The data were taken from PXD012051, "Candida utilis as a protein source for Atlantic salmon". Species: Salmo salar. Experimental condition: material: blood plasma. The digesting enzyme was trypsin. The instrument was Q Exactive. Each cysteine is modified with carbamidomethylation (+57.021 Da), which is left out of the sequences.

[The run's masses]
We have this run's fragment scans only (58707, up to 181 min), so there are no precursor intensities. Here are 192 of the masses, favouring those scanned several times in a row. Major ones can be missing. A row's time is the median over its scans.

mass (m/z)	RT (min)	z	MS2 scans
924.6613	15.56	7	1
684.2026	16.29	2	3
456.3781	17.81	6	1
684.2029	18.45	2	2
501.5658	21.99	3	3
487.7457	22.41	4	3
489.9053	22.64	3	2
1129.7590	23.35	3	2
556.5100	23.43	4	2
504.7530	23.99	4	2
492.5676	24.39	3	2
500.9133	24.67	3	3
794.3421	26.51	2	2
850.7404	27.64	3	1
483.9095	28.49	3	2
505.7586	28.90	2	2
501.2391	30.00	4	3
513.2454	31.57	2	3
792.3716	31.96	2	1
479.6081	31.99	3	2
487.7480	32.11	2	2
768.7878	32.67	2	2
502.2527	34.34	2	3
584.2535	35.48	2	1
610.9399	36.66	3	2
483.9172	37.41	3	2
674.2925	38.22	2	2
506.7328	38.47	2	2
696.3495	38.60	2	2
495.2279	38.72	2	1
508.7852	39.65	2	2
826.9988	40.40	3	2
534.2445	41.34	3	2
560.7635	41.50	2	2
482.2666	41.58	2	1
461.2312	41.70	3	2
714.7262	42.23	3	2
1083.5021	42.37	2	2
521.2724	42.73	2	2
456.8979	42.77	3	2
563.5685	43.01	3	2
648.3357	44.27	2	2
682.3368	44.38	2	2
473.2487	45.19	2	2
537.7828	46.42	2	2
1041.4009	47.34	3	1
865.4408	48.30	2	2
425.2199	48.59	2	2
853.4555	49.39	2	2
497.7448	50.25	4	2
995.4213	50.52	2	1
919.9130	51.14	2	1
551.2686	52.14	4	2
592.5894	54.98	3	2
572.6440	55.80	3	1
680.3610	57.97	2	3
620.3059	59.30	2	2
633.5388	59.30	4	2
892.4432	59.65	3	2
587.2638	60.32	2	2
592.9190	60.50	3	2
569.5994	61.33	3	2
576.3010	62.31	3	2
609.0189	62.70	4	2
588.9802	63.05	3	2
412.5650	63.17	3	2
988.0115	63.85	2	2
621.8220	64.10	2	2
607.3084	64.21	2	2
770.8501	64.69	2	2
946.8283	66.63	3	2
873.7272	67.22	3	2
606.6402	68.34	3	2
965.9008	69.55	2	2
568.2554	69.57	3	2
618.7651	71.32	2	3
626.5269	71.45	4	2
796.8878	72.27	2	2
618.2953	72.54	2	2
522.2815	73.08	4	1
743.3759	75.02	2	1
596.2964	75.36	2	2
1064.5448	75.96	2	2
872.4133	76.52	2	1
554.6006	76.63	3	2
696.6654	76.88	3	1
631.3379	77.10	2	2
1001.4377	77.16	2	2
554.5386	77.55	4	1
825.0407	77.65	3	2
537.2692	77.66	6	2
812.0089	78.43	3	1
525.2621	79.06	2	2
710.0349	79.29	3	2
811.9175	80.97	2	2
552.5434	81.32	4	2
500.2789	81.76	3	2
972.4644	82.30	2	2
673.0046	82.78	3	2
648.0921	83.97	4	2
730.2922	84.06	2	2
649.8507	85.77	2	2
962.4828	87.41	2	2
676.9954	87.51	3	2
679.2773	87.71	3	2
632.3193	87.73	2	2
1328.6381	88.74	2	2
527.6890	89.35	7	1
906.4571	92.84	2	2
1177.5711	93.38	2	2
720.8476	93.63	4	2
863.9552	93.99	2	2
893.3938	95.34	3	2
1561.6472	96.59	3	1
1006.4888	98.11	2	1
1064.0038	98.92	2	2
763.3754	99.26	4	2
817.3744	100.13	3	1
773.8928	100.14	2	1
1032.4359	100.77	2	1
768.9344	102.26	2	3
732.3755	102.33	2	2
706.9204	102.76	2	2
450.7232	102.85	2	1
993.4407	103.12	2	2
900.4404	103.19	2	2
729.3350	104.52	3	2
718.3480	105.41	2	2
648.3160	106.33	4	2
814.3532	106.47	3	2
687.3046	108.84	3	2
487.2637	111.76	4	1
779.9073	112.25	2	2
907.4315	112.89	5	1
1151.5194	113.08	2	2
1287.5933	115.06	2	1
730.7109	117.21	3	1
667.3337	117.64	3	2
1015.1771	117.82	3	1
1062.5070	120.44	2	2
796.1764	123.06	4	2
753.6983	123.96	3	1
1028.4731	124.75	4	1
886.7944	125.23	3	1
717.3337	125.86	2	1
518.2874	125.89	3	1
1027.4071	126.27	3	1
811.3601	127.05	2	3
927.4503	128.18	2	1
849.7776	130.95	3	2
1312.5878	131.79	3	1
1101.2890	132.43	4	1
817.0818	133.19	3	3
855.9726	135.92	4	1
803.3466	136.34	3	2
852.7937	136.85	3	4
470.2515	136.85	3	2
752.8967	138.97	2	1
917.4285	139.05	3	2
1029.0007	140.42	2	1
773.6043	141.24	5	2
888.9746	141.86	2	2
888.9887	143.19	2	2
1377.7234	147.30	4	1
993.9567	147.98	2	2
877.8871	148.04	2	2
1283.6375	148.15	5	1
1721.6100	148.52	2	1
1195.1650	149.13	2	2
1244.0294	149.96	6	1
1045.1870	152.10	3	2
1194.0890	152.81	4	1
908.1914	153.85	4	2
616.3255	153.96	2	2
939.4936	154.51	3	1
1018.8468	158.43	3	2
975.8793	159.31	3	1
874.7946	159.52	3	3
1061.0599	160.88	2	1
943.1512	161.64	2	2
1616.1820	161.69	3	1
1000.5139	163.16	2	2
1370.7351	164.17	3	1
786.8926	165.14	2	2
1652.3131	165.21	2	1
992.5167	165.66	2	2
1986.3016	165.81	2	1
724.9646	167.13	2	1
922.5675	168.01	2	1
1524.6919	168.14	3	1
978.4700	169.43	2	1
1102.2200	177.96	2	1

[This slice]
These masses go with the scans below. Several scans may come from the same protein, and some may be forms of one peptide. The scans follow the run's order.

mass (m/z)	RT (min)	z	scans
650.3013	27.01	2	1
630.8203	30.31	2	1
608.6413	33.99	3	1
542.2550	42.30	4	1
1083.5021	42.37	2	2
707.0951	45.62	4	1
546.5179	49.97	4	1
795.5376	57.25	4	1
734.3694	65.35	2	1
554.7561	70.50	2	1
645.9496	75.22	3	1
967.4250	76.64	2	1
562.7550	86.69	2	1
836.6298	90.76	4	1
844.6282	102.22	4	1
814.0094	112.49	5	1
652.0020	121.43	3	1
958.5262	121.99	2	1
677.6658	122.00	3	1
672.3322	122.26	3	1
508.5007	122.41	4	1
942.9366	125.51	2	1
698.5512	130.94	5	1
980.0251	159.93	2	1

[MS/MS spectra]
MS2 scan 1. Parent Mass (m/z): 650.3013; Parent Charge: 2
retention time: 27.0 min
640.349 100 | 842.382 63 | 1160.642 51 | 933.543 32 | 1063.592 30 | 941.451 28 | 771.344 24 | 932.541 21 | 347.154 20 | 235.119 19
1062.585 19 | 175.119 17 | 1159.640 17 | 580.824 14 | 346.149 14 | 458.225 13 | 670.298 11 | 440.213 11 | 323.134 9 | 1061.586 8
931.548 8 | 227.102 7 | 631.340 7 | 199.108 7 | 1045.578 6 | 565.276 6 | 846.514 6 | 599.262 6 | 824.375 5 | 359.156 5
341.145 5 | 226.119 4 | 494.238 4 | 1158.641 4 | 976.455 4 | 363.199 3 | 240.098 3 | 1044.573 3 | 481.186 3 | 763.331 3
Top hit: DDKVATATCYR (99%)
Protein: LOW QUALITY PROTEIN: complement factor I (cfi, A0ABM3EF61)
Annotation:
- y7, 842.38
- y8, 941.45
- y6, 771.34
- y1, 175.12
- b4, 458.23
- y5, 670.30
- b4-H2O, 440.21
- y4, 599.26
- y7-H2O, 824.38
- b3, 359.16
- b3-H2O, 341.15
- y3-NH3, 481.19

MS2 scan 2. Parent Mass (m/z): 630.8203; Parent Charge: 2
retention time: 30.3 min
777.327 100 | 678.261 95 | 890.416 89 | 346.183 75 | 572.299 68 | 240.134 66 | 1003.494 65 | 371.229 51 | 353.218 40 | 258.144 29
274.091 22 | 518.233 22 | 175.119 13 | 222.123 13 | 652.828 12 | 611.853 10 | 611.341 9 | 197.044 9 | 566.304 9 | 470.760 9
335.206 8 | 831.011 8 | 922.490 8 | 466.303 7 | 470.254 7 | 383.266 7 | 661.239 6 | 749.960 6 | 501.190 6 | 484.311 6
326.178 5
Top hit: EKLLVCGDGGGR (99%)
Protein: LOW QUALITY PROTEIN: complement factor I (cfi, A0ABM3EF61)
Annotation:
- y8, 777.33
- y7, 678.26
- y9, 890.42
- y4, 346.18
- b2-H2O, 240.13
- y10, 1003.49
- b3, 371.23
- b3-H2O, 353.22
- b2, 258.14
- y6, 518.23
- y1, 175.12
- y11²⁺, 566.30
- b4-H2O, 466.30
- y7-NH3, 661.24
- b4, 484.31

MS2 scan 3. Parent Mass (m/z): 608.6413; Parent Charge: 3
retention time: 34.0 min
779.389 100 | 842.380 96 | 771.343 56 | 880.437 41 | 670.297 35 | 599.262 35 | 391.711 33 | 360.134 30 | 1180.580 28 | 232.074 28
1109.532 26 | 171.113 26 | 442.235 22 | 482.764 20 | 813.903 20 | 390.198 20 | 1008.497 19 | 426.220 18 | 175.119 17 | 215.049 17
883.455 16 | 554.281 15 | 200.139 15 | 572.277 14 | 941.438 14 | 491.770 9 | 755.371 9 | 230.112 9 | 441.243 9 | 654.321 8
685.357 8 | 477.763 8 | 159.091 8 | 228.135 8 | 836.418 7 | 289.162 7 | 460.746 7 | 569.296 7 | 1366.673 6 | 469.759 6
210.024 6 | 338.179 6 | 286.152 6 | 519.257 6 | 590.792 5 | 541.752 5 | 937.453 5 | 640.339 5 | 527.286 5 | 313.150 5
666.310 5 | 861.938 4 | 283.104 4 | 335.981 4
Against scan 1, the neutral mass is about 524.31 Da heavier. Shared peaks include that scan's y1, y4, y5, y6, y7 and y8. Shifted by that mass: scan 1's b3 to 883.46 (b8 here).
Top hit: TPLGRDDKVATATCYR (99%)
Protein: LOW QUALITY PROTEIN: complement factor I (cfi, A0ABM3EF61)
Annotation:
- y7, 842.38
- y6, 771.34
- y5, 670.30
- y4, 599.26
- a2, 171.11
- b8²⁺, 442.24
- b9-H2O²⁺, 482.76
- y1, 175.12
- b8, 883.46
- y8, 941.44
- b9²⁺, 491.77
- b7, 755.37
- int(PLGRDD), 654.32
- b11-NH3²⁺, 569.30
- y2, 338.18
- b6, 640.34
- b10²⁺, 527.29
- y15²⁺, 861.94

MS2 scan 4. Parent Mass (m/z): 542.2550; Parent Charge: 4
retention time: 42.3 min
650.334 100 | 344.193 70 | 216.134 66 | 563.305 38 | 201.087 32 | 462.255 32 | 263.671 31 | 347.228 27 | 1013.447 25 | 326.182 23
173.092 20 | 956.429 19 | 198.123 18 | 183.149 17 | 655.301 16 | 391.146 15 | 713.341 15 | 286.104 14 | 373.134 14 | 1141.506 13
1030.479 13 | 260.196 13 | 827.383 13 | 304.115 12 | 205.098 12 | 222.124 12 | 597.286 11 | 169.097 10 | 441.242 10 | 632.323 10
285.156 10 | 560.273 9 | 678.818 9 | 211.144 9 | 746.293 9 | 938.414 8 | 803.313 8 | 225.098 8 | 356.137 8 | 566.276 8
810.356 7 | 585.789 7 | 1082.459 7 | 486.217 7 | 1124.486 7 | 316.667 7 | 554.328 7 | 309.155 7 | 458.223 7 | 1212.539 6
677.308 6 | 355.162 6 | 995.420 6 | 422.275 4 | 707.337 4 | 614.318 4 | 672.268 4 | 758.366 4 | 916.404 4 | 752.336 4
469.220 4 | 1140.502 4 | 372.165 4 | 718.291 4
Top hit: SKQPIMSHFGGEGCSTDSIK (99%)
Protein: LOW QUALITY PROTEIN: complement factor I (cfi, A0ABM3EF61)
Annotation:
- y6, 650.33
- b3, 344.19
- b2, 216.13
- y5, 563.31
- y4, 462.26
- y3, 347.23
- b3-H2O, 326.18
- b2-H2O, 198.12
- int(PI-CO), 183.15
- int(STDS), 391.15
- int(PIMSHF), 713.34
- int(STD-H2O), 286.10
- y2, 260.20
- int(STD), 304.12
- int(FG), 205.10
- b4, 441.24
- y6-H2O, 632.32
- b13²⁺, 678.82
- int(PI), 211.14
- int(SH), 225.10
- int(MSH), 356.14
- int(PIMSH), 566.28
- y7, 810.36
- b11²⁺, 585.79
- y6-H2O²⁺, 316.67
- b5, 554.33
- int(IMSH), 469.22
- int(SHF), 372.17

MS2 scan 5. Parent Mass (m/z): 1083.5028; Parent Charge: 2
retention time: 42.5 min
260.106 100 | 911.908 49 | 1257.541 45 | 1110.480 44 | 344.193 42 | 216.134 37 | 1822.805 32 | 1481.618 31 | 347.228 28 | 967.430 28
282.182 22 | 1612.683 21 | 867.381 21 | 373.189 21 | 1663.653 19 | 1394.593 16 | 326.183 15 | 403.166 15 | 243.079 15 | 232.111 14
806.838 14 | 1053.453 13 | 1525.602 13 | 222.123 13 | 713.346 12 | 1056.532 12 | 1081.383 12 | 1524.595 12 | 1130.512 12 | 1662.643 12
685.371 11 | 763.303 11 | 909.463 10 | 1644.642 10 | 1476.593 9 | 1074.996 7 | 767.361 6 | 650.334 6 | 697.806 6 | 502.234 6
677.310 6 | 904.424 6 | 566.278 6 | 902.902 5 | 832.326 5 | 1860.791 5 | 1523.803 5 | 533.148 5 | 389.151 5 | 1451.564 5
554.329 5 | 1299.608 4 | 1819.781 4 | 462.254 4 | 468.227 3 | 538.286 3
The same neutral mass as scan 4, at another charge and at about the same time. Recurring here: that scan's b2, b3, b5, y3, y4 and y6.
Top hit: SKQPIMSHFGGEGCSTDSIK (99%)
Protein: LOW QUALITY PROTEIN: complement factor I (cfi, A0ABM3EF61)
Annotation:
- y17²⁺, 911.91
- y12, 1257.54
- y11, 1110.48
- b3, 344.19
- b2, 216.13
- y17, 1822.81
- y14, 1481.62
- y3, 347.23
- y18-NH3²⁺, 967.43
- y15, 1612.68
- y8, 867.38
- y13, 1394.59
- b3-H2O, 326.18
- y15²⁺, 806.84
- y10, 1053.45
- int(PIMSHF), 713.35
- b9, 1056.53
- b6, 685.37
- b8, 909.46
- parent-NH3²⁺, 1075.00
- y6, 650.33
- y13²⁺, 697.81
- int(PIMSH), 566.28
- y17-H2O²⁺, 902.90
- b5, 554.33
- b12, 1299.61
- b17, 1819.78
- y4, 462.25

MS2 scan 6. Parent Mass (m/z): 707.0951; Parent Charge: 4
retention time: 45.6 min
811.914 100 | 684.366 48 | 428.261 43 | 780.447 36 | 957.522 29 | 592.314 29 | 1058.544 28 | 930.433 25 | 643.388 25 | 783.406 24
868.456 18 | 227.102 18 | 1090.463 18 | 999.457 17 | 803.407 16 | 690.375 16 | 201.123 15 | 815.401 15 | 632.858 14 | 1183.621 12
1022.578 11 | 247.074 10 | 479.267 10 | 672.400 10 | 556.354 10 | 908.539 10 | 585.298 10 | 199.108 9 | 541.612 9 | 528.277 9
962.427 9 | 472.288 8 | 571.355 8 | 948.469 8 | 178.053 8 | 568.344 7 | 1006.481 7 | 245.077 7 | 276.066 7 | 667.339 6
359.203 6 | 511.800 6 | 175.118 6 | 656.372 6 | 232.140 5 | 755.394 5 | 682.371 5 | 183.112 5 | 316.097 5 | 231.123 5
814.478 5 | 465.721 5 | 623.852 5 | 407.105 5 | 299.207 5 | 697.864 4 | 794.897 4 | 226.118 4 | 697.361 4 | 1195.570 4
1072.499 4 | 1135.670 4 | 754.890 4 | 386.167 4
Top hit: KAVNDGVMDCLGGEDEINKHSKPVGR (99%)
Protein: LOW QUALITY PROTEIN: complement factor I (cfi, A0ABM3EF61)
Annotation:
- y15²⁺, 811.91
- b7, 684.37
- y4, 428.26
- y7, 780.45
- b9, 930.43
- y6, 643.39
- y14²⁺, 783.41
- y16²⁺, 868.46
- b10, 1090.46
- y15-NH3²⁺, 803.41
- y12²⁺, 690.38
- b8, 815.40
- y11²⁺, 632.86
- y9, 1022.58
- int(MD), 247.07
- y5, 556.35
- y8, 908.54
- b6, 585.30
- y15³⁺, 541.61
- b5, 528.28
- y17²⁺, 948.47
- int(ED), 245.08
- int(DC), 276.07
- b7-NH3, 667.34
- y9²⁺, 511.80
- y1, 175.12
- a7, 656.37
- y2, 232.14
- y13²⁺ M+1, 755.39
- b2-NH3, 183.11
- b9²⁺, 465.72
- y11-H2O²⁺, 623.85
- int(MDC), 407.11
- b3, 299.21
- y10, 1135.67
- y13²⁺, 754.89
- int(VNDG), 386.17

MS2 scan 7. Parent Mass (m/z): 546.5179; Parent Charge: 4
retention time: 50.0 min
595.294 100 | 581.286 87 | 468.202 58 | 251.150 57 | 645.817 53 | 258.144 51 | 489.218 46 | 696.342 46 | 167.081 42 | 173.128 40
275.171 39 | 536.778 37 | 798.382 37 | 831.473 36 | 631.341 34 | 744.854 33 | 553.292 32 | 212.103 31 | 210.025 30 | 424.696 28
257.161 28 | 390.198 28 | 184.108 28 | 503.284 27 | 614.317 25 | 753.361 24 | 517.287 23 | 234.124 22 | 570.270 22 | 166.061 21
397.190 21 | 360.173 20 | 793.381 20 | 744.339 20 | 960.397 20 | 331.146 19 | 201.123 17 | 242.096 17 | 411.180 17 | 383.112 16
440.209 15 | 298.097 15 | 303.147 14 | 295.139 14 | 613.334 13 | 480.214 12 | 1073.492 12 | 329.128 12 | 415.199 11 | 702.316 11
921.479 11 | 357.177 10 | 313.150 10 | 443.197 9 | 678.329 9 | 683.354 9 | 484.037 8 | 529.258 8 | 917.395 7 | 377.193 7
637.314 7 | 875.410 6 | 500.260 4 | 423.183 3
Top hit: IHCGIPNTTVLEESDRGER (99%)
Protein: LOW QUALITY PROTEIN: complement factor I (cfi, A0ABM3EF61)
Annotation:
- y10²⁺, 595.29
- b5, 581.29
- b4, 468.20
- b2, 251.15
- y11²⁺, 645.82
- y8²⁺, 489.22
- y12²⁺, 696.34
- int(TV-CO), 173.13
- y13-NH3²⁺, 744.85
- a5, 553.29
- int(PN), 212.10
- y7²⁺, 424.70
- int(PN-CO), 184.11
- y13²⁺, 753.36
- y4, 517.29
- y6²⁺, 360.17
- y14-NH3²⁺, 793.38
- y8-NH3, 960.40
- int(CGI), 331.15
- int(TV), 201.12
- b3, 411.18
- a4, 440.21
- int(HC), 298.10
- int(PNT-H2O), 295.14
- y8-H2O²⁺, 480.21
- y9-NH3, 1073.49
- y6-NH3, 702.32
- int(PNT), 313.15
- b8-H2O, 875.41
- y4-NH3, 500.26

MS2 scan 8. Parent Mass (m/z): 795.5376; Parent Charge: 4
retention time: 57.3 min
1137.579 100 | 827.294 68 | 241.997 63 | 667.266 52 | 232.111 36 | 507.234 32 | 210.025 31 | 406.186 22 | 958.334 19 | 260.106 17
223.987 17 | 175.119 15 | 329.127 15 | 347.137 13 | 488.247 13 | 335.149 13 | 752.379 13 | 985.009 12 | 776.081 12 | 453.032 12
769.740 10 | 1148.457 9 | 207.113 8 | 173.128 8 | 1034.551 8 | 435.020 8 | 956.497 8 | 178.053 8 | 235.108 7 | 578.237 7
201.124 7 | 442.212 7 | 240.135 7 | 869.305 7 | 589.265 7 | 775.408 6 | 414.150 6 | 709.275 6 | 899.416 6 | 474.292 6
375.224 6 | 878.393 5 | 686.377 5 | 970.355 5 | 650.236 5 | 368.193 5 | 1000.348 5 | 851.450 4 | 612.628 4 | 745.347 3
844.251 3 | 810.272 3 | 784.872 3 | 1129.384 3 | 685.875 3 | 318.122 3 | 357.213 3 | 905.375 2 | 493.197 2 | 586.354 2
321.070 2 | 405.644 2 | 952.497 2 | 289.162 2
Top hit: CVSLEQTCDGVDHCGDGSDEMCCTACR (90%)
Protein: LOW QUALITY PROTEIN: complement factor I (cfi, A0ABM3EF61)
Annotation:
- y6, 827.29
- y5, 667.27
- a2, 232.11
- y4, 507.23
- y3, 406.19
- y7, 958.33
- b2, 260.11
- y1, 175.12
- b3-H2O, 329.13
- b3, 347.14
- y2, 335.15
- int(SL-CO), 173.13
- int(SL), 201.12
- b4-H2O, 442.21
- b5, 589.27
- y6²⁺, 414.15
- y5-NH3, 650.24
- y6-NH3, 810.27
- y2-NH3, 318.12
- int(CC), 321.07

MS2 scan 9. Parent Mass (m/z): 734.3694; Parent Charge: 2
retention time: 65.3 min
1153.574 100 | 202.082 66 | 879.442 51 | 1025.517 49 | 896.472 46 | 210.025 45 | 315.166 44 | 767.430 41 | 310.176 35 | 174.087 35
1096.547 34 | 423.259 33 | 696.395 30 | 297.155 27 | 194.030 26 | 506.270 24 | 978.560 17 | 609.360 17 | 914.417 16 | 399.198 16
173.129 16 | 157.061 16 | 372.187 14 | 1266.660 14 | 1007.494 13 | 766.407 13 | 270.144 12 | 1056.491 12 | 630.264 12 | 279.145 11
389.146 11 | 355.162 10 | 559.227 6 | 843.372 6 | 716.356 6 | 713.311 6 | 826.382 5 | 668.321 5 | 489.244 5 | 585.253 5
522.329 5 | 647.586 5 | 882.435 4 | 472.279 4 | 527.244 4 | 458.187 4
Top hit: NSLGAEEASSVLYK (99%)
Protein: LOW QUALITY PROTEIN: complement factor I (cfi, A0ABM3EF61)
Annotation:
- y11, 1153.57
- b2, 202.08
- y8-NH3, 879.44
- y9, 1025.52
- y8, 896.47
- b3, 315.17
- y7, 767.43
- y2, 310.18
- a2, 174.09
- y10, 1096.55
- y3, 423.26
- y6, 696.40
- b3-H2O, 297.16
- y5, 609.36
- b4, 372.19
- y12, 1266.66
- b4-NH3, 355.16
- y4, 522.33

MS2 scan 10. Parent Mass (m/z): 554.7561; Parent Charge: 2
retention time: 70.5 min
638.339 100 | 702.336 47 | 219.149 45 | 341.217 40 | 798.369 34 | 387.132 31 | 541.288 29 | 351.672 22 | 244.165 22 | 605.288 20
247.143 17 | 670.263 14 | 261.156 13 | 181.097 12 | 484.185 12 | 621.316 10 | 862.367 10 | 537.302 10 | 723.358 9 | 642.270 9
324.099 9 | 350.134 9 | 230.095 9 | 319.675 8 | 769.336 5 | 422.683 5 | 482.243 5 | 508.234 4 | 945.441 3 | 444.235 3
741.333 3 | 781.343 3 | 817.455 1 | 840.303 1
Top hit: VFCPPWM(ox)R (99%)
Protein: LOW QUALITY PROTEIN: complement factor I (cfi, A0ABM3EF61)
Annotation:
- y5-CH4SO, 638.34
- y5, 702.34
- a2, 219.15
- y6-CH4SO, 798.37
- y4-CH4SO, 541.29
- y5²⁺, 351.67
- y4, 605.29
- b2, 247.14
- y6, 862.37
- y5-CH4SO²⁺, 319.68
- y3, 508.23
- y7-CH4SO, 945.44
- y3-CH4SO, 444.24

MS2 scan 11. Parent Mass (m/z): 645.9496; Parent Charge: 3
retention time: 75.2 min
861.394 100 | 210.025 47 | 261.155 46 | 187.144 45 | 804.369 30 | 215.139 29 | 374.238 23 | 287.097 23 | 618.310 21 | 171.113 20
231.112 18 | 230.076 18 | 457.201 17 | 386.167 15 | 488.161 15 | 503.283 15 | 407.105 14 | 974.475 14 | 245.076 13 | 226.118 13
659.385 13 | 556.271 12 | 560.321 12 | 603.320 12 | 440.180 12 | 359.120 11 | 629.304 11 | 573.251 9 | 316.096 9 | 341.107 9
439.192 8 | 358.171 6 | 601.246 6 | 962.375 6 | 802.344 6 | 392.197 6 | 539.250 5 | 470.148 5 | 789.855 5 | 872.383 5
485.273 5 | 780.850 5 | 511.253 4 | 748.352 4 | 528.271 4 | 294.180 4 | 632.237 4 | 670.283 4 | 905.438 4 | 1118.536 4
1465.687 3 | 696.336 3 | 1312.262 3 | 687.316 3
Top hit: AVNDGVMDCLGGEDEINK (99%)
Protein: LOW QUALITY PROTEIN: complement factor I (cfi, A0ABM3EF61)
Annotation:
- y8, 861.39
- y2, 261.16
- y7, 804.37
- y3, 374.24
- int(NDG), 287.10
- y5, 618.31
- b2, 171.11
- int(ND), 230.08
- b5, 457.20
- int(VNDG), 386.17
- y4, 503.28
- int(MDC), 407.11
- y9, 974.48
- int(ED), 245.08
- b6, 556.27
- b5-NH3, 440.18
- int(GGED), 359.12
- b5-H2O, 439.19
- b9, 962.38
- b8, 802.34
- b6-NH3, 539.25
- y4-H2O, 485.27
- b7-NH3, 670.28
- b7, 687.32

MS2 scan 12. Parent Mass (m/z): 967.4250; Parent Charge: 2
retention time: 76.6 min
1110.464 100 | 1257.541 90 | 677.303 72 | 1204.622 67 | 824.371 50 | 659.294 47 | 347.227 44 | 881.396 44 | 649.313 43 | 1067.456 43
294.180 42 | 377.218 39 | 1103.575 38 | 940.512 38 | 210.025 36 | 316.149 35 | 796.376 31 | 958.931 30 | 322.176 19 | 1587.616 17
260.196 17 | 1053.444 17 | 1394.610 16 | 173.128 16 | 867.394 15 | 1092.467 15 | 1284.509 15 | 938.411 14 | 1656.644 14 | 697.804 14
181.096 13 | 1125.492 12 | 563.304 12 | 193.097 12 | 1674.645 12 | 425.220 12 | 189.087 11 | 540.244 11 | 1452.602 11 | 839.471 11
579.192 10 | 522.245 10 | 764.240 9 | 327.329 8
Against scan 4, this peptide measures about 232.16 Da lighter. Recurring here: that scan's y2, y3 and y5. Shifted by that mass: scan 4's b5 to 322.18 (b3 here).
Top hit: (pyro)-QPIMSHFGGEGCSTDSIK (99%)
Protein: LOW QUALITY PROTEIN: complement factor I (cfi, A0ABM3EF61)
Annotation:
- y11, 1110.46
- y12, 1257.54
- b6, 677.30
- b7, 824.37
- b6-H2O, 659.29
- y3, 347.23
- b8, 881.40
- a6, 649.31
- b10, 1067.46
- a3, 294.18
- int(DSI), 316.15
- a7, 796.38
- b3, 322.18
- b15, 1587.62
- y2, 260.20
- y10, 1053.44
- y13, 1394.61
- y8, 867.39
- y11-H2O, 1092.47
- b12, 1284.51
- b9, 938.41
- b16-H2O, 1656.64
- y13²⁺, 697.80
- a2, 181.10
- y5, 563.30
- b16, 1674.65
- int(ST), 189.09
- b5, 540.24
- b5-H2O, 522.25

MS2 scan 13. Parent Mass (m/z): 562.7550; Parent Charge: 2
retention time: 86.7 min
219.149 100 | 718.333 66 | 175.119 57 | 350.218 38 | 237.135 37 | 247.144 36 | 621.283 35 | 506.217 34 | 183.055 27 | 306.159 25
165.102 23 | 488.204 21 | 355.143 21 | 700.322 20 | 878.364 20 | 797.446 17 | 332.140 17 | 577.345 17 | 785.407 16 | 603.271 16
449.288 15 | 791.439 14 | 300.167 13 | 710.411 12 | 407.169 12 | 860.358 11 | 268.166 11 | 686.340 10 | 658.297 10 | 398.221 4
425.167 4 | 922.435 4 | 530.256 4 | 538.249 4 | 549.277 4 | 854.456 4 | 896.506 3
Relative to scan 10, the neutral mass is about 16.00 Da heavier. Shared peaks include that scan's b2. Moved by the same mass: that scan's y4 to 621.28, y5 to 718.33, y6 to 878.36.
Top hit: VFCPPW(diox)MR (85%)
Protein: LOW QUALITY PROTEIN: complement factor I (cfi, A0ABM3EF61)
Annotation:
- a2, 219.15
- y5, 718.33
- y1, 175.12
- b2, 247.14
- y4, 621.28
- y3-H2O, 506.22
- y2, 306.16
- int(CPP), 355.14
- y6, 878.36
- y4-H2O, 603.27

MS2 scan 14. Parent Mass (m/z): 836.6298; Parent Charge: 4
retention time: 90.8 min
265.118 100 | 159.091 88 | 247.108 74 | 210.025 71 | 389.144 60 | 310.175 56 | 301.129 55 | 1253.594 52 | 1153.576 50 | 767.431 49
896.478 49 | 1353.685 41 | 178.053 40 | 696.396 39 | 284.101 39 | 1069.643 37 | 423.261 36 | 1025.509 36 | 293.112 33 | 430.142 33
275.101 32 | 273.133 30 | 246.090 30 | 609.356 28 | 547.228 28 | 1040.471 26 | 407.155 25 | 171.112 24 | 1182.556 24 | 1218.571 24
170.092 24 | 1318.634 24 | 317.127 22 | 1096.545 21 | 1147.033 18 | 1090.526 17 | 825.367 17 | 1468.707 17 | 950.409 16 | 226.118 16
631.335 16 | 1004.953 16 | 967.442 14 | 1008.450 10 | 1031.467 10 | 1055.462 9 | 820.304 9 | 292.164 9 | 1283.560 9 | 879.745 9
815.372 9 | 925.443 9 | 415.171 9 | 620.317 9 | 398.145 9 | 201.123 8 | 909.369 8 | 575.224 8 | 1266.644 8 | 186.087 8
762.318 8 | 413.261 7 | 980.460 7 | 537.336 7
Relative to scan 9, this peptide measures about 1875.77 Da heavier. Recurring here: scan 9's y5, y6, y7, y8, y9, y10, y11 and y12.
Top hit: EYNWNMAAANVACHDKN(deam)SLGAEEASSVLYK (90%)
Protein: LOW QUALITY PROTEIN: complement factor I (cfi, A0ABM3EF61)
Annotation:
- a2, 265.12
- imm W, 159.09
- b3-H2O, 389.14
- y2, 310.18
- int(NW), 301.13
- y24²⁺, 1253.59
- y11, 1153.58
- y7, 767.43
- y8, 896.48
- y13, 1353.69
- y6, 696.40
- y3, 423.26
- y9, 1025.51
- b2, 293.11
- b2-H2O, 275.10
- int(NW-CO), 273.13
- int(NM), 246.09
- y5, 609.36
- y19²⁺, 1040.47
- b3, 407.16
- int(VA), 171.11
- y22²⁺, 1182.56
- int(NMA), 317.13
- y10, 1096.55
- y21²⁺, 1147.03
- y14, 1468.71
- y18²⁺, 1004.95
- y19-H2O²⁺, 1031.47
- b6-H2O, 820.30
- y2-H2O, 292.16
- y25³⁺, 879.75
- int(NWN), 415.17
- int(SL), 201.12
- b7, 909.37
- b4-H2O, 575.22
- y12, 1266.64
- int(AN), 186.09

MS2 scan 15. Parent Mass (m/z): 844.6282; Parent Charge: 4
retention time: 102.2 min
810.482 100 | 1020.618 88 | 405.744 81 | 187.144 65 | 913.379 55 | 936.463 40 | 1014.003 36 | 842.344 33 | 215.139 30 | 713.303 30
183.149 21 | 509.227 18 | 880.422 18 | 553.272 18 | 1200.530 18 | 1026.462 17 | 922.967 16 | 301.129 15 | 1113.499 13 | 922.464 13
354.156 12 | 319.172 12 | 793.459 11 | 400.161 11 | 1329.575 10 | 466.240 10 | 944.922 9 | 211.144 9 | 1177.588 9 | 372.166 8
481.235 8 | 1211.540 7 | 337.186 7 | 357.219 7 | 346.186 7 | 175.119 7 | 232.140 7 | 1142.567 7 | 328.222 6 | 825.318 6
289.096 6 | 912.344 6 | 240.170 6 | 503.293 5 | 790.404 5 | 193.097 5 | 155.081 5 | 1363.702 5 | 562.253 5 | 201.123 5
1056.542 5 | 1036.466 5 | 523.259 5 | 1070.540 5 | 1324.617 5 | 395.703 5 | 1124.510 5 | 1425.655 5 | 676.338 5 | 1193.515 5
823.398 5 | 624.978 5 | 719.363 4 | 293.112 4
Top hit: TILSPDTDHCVSVLCQGYESSLAECSFSGR (99%)
Protein: LOW QUALITY PROTEIN: complement factor I (cfi, A0ABM3EF61)
Annotation:
- a2, 187.14
- y8, 913.38
- y7, 842.34
- b2, 215.14
- y6, 713.30
- y5, 553.27
- y11, 1200.53
- y9, 1026.46
- y10, 1113.50
- y3, 319.17
- y12, 1329.58
- y4, 466.24
- y1, 175.12
- y2, 232.14
- b3, 328.22
- y7-NH3, 825.32
- b13, 1425.66

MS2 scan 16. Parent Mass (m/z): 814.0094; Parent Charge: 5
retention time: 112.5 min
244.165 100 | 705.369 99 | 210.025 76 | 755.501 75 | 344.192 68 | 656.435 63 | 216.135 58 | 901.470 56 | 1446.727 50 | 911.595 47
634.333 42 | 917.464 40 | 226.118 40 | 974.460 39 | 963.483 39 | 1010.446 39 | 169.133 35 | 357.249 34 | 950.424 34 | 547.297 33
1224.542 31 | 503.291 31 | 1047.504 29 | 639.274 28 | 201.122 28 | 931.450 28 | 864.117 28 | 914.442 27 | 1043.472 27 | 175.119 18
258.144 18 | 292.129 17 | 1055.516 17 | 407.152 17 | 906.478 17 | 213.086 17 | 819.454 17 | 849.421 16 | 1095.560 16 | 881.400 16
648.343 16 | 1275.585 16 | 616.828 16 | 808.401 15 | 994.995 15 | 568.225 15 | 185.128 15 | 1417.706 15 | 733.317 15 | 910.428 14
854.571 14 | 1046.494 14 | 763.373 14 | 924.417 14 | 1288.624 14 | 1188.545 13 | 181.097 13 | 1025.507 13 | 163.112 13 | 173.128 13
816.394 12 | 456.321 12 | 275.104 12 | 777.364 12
Top hit: SKQPIMSHFGGEGCSTDSIKVQTSIDEMTGVVSIVLPK picked at isotope +3 (65%) or SKQPIMSHFGGEGCSTDSIKVQ(deam)TSIDEMTGVVSIVLPK picked at isotope +2 (20%)
Either deamidation, or the instrument picked a heavier isotope.
Protein: LOW QUALITY PROTEIN: complement factor I (cfi, A0ABM3EF61)
Annotation (first sequence):
- y2, 244.17
- y7, 755.50
- b3, 344.19
- y6, 656.44
- b2, 216.14
- y9, 911.60
- b19²⁺, 1010.45
- y3, 357.25
- int(TGV), 258.14
- y8, 854.57
- y4, 456.32

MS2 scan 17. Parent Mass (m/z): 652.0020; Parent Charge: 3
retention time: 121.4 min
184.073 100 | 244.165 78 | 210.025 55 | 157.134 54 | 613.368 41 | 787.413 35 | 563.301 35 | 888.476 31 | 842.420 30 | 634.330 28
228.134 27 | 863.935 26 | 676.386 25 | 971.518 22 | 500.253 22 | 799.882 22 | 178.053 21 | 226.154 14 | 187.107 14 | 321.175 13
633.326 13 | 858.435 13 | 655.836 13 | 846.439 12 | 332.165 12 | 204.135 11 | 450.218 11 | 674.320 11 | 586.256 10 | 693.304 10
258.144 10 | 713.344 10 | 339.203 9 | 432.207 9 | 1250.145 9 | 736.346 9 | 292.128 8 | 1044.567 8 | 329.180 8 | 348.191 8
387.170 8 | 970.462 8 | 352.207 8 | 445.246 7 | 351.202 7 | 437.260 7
Top hit: VQTSIDEMTGVVSIVLPK, carrying a calcium ion in place of two protons (+37.947 Da) at an undetermined site (40%)
Protein: LOW QUALITY PROTEIN: complement factor I (cfi, A0ABM3EF61), if the peptide is right
Annotation:
- y2, 244.17
- b2, 228.13
- y16²⁺, 863.94
- y2-H2O, 226.15
- y12²⁺, 655.84
- y13²⁺, 713.34
- b3, 329.18

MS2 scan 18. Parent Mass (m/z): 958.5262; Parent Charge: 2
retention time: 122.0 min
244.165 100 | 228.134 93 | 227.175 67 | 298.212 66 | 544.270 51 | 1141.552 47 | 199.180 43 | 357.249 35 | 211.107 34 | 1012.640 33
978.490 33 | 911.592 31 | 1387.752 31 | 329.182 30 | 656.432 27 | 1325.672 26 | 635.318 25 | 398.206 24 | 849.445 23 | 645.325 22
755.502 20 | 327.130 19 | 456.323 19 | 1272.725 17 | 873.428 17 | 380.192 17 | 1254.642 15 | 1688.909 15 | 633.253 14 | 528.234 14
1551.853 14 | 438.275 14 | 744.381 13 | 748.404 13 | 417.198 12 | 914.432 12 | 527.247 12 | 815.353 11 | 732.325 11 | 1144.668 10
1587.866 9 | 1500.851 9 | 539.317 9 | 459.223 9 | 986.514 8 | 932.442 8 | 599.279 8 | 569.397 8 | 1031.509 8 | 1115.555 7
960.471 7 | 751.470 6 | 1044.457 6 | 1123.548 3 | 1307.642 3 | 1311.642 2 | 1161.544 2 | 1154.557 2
Top hit: VQTSIDEMTGVVSIVLPK (99%)
Protein: LOW QUALITY PROTEIN: complement factor I (cfi, A0ABM3EF61)
Annotation:
- y2, 244.17
- b2, 228.13
- y3, 357.25
- b2-NH3, 211.11
- y10, 1012.64
- y9, 911.59
- y13, 1387.75
- b3, 329.18
- y6, 656.43
- b4-H2O, 398.21
- y7, 755.50
- y4, 456.32
- y12, 1272.73
- y16, 1688.91
- int(TSID), 417.20
- y15, 1587.87
- y5, 569.40
- b10-H2O, 1044.46
- b11, 1161.54

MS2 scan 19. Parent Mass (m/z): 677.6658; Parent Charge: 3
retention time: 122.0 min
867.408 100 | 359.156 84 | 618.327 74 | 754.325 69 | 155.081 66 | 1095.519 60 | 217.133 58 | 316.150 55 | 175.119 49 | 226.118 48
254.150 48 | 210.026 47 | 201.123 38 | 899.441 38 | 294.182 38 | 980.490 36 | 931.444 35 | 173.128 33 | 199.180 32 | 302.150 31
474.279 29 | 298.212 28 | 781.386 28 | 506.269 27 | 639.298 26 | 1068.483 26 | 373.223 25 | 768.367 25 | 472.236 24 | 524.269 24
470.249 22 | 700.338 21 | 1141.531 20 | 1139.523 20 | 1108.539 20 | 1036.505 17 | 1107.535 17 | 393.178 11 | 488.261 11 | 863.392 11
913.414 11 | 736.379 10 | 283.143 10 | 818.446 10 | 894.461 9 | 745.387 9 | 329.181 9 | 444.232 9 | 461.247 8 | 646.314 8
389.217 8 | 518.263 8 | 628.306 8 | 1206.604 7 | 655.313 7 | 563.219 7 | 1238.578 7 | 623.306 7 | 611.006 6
Top hit: FPGVYTQVAHYFDW(diox)IR (65%)
Protein: LOW QUALITY PROTEIN: complement factor I (cfi, A0ABM3EF61), if the peptide is right
Annotation:
- a2, 217.13
- y1, 175.12
- y6, 931.44
- b3, 302.15
- y3, 506.27
- y7, 1068.48
- y5, 768.37
- y8, 1139.52
- y3-H2O, 488.26
- b14-H2O²⁺, 863.39
- y6-H2O, 913.41
- y9, 1238.58
- b11-H2O²⁺, 623.31

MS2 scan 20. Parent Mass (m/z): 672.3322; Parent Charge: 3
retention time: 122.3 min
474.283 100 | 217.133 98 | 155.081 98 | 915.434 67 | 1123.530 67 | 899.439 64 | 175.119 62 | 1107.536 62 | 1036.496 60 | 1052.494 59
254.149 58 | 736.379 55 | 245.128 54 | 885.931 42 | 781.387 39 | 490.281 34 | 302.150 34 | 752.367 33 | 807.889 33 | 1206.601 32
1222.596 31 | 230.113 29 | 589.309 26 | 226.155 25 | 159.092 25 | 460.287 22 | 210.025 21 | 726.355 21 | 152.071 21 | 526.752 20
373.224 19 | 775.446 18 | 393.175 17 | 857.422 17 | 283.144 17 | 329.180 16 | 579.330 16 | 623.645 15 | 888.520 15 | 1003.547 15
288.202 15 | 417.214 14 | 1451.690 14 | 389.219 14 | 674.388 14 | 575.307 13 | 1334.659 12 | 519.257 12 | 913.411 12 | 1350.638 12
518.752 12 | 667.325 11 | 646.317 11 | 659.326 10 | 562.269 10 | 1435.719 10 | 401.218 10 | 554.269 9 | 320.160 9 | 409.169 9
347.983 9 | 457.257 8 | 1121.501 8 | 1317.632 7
Top hit: none found

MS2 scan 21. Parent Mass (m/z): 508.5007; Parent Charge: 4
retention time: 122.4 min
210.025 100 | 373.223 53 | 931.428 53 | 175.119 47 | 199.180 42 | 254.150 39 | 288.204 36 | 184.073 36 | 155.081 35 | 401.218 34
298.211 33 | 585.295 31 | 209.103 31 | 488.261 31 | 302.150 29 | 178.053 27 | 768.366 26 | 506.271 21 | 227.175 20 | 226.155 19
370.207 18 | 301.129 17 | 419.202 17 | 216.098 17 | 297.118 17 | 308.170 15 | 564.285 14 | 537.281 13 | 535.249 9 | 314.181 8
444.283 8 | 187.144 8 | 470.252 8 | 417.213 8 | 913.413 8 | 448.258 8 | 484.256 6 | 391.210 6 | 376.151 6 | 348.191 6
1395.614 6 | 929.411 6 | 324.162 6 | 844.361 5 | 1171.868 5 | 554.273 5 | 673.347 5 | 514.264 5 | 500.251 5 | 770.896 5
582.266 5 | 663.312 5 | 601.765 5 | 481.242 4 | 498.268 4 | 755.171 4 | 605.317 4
Top hit: FPGVYTQVAHYFDW(diox)IR (90%)
Protein: LOW QUALITY PROTEIN: complement factor I (cfi, A0ABM3EF61)
Annotation:
- a4, 373.22
- y6, 931.43
- y1, 175.12
- int(PGV), 254.15
- y2, 288.20
- b4, 401.22
- y3-H2O, 488.26
- b3, 302.15
- y5, 768.37
- y3, 506.27
- int(VAH), 308.17
- b5, 564.29
- int(PGVY), 417.21
- y6-H2O, 913.41

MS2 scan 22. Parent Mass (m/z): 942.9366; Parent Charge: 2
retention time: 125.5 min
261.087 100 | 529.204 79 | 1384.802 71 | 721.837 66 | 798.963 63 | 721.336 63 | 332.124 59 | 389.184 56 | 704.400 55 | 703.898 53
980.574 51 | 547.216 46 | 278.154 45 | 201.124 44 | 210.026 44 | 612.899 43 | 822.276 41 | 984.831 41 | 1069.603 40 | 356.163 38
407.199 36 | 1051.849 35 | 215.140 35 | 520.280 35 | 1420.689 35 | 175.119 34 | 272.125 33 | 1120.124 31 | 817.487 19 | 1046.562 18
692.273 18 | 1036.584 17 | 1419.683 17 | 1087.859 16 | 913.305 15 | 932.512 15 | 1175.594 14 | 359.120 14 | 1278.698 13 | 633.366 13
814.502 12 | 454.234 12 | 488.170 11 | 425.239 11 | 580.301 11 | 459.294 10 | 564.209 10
Top hit: YN(-nh3)ANTYENDIALIEMK (70%)
Protein: LOW QUALITY PROTEIN: complement factor I (cfi, A0ABM3EF61), if the peptide is right
Annotation:
- b2, 261.09
- b5-H2O, 529.20
- b3, 332.12
- y3-H2O, 389.18
- y6, 704.40
- b5, 547.22
- y2, 278.15
- y3, 407.20
- y4, 520.28
- y7, 817.49
- y9, 1046.56
- b6-H2O, 692.27
- y8, 932.51
- y10, 1175.59
- int(END), 359.12
- y5, 633.37

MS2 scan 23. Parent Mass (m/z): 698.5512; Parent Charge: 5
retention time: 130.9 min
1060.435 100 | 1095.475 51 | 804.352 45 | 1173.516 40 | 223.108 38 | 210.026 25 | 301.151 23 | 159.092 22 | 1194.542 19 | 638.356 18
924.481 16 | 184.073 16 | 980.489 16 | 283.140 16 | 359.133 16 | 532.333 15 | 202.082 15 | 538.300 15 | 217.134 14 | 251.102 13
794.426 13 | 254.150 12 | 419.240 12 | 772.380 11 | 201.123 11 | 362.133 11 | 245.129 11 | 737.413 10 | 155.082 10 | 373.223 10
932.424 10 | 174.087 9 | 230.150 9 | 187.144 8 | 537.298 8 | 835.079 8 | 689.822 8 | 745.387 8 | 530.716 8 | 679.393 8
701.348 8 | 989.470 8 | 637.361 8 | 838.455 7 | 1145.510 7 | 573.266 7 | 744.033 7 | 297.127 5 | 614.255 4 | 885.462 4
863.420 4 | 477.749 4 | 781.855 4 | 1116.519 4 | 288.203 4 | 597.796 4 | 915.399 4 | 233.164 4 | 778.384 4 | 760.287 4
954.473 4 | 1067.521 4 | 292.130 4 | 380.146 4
Top hit: FPGVYTQVAHYFDWIRTHTGWSTVTKYNL picked at isotope +1 (60%)
Protein: LOW QUALITY PROTEIN: complement factor I (cfi, A0ABM3EF61), if the peptide is right
Annotation:
- imm W, 159.09
- y5, 638.36
- y4 M+1, 538.30
- a2, 217.13
- b2, 245.13
- y6, 737.41
- y4, 537.30
- y13-H2O²⁺, 745.39
- y7, 838.46

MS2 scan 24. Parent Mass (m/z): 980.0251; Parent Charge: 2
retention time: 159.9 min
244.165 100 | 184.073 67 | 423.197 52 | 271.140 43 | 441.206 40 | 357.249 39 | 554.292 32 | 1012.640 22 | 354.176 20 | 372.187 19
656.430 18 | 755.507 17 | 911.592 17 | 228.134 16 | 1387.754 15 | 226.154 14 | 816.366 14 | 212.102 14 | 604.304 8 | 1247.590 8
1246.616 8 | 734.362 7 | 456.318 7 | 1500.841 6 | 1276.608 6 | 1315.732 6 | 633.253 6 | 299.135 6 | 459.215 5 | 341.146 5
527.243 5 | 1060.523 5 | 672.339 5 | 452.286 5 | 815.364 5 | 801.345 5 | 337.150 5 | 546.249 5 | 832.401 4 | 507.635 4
Against scan 18, the neutral mass is about 43.00 Da heavier. Recurring here: scan 18's y2, y3, y4, y6, y7, y9, y10 and y13. Moved by the same mass: that scan's b2 to 271.14, b3 to 372.19.
Top hit: (carb)-VQTSIDEMTGVVSIVLPK (90%)
Protein: LOW QUALITY PROTEIN: complement factor I (cfi, A0ABM3EF61)
Annotation:
- y2, 244.17
- b2, 271.14
- b4-H2O, 441.21
- y3, 357.25
- b5-H2O, 554.29
- y10, 1012.64
- b3-H2O, 354.18
- b3, 372.19
- y6, 656.43
- y7, 755.51
- y9, 911.59
- y13, 1387.75
- y2-H2O, 226.15
- b7, 816.37
- y4, 456.32
- y14, 1500.84
- b4, 459.22

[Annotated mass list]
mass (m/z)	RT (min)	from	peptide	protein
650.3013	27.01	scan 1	DDKVATATCYR	cfi
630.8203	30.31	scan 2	EKLLVCGDGGGR	cfi
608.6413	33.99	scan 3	TPLGRDDKVATATCYR	cfi
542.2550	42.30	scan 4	SKQPIMSHFGGEGCSTDSIK	cfi
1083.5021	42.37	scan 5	SKQPIMSHFGGEGCSTDSIK	cfi
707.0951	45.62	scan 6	KAVNDGVMDCLGGEDEINKHSKPVGR	cfi
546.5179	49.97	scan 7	IHCGIPNTTVLEESDRGER	cfi
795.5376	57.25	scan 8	CVSLEQTCDGVDHCGDGSDEMCCTACR	cfi
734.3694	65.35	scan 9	NSLGAEEASSVLYK	cfi
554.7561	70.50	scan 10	VFCPPWM(ox)R	cfi
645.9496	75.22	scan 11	AVNDGVMDCLGGEDEINK	cfi
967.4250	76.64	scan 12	(pyro)-QPIMSHFGGEGCSTDSIK	cfi
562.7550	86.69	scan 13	VFCPPW(diox)MR	cfi
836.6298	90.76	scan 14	EYNWNMAAANVACHDKN(deam)SLGAEEASSVLYK	cfi
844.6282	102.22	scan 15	TILSPDTDHCVSVLCQGYESSLAECSFSGR	cfi
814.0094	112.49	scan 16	SKQPIMSHFGGEGCSTDSIKVQTSIDEMTGVVSIVLPK picked at isotope +3 (uncertain)	cfi
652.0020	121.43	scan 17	VQTSIDEMTGVVSIVLPK with a calcium ion in place of two protons (+37.947 Da); the site is not settled (only a guess)	cfi, if the peptide is right
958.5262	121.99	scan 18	VQTSIDEMTGVVSIVLPK	cfi
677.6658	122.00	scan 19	FPGVYTQVAHYFDW(diox)IR (uncertain)	cfi, if the peptide is right
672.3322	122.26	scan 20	unassigned	-
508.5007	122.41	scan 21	FPGVYTQVAHYFDW(diox)IR	cfi
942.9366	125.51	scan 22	YN(-nh3)ANTYENDIALIEMK (uncertain)	cfi, if the peptide is right
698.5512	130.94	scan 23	FPGVYTQVAHYFDWIRTHTGWSTVTKYNL picked at isotope +1 (uncertain)	cfi, if the peptide is right
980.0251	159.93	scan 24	(carb)-VQTSIDEMTGVVSIVLPK	cfi

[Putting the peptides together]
- Scans 1, 2, 3, 4, 5, 6, 7, 8, 9, 10, 11, 12, 13, 14, 15, 16, 18, 21 and 24: 16 peptides of LOW QUALITY PROTEIN: complement factor I (cfi, A0ABM3EF61). These scans cover residues 123-130, 173-210, 219-306, 323-349, 365-390, 419-437 and 659-674 of its 687 residues. Scans 17, 19, 22 and 23 may belong here too.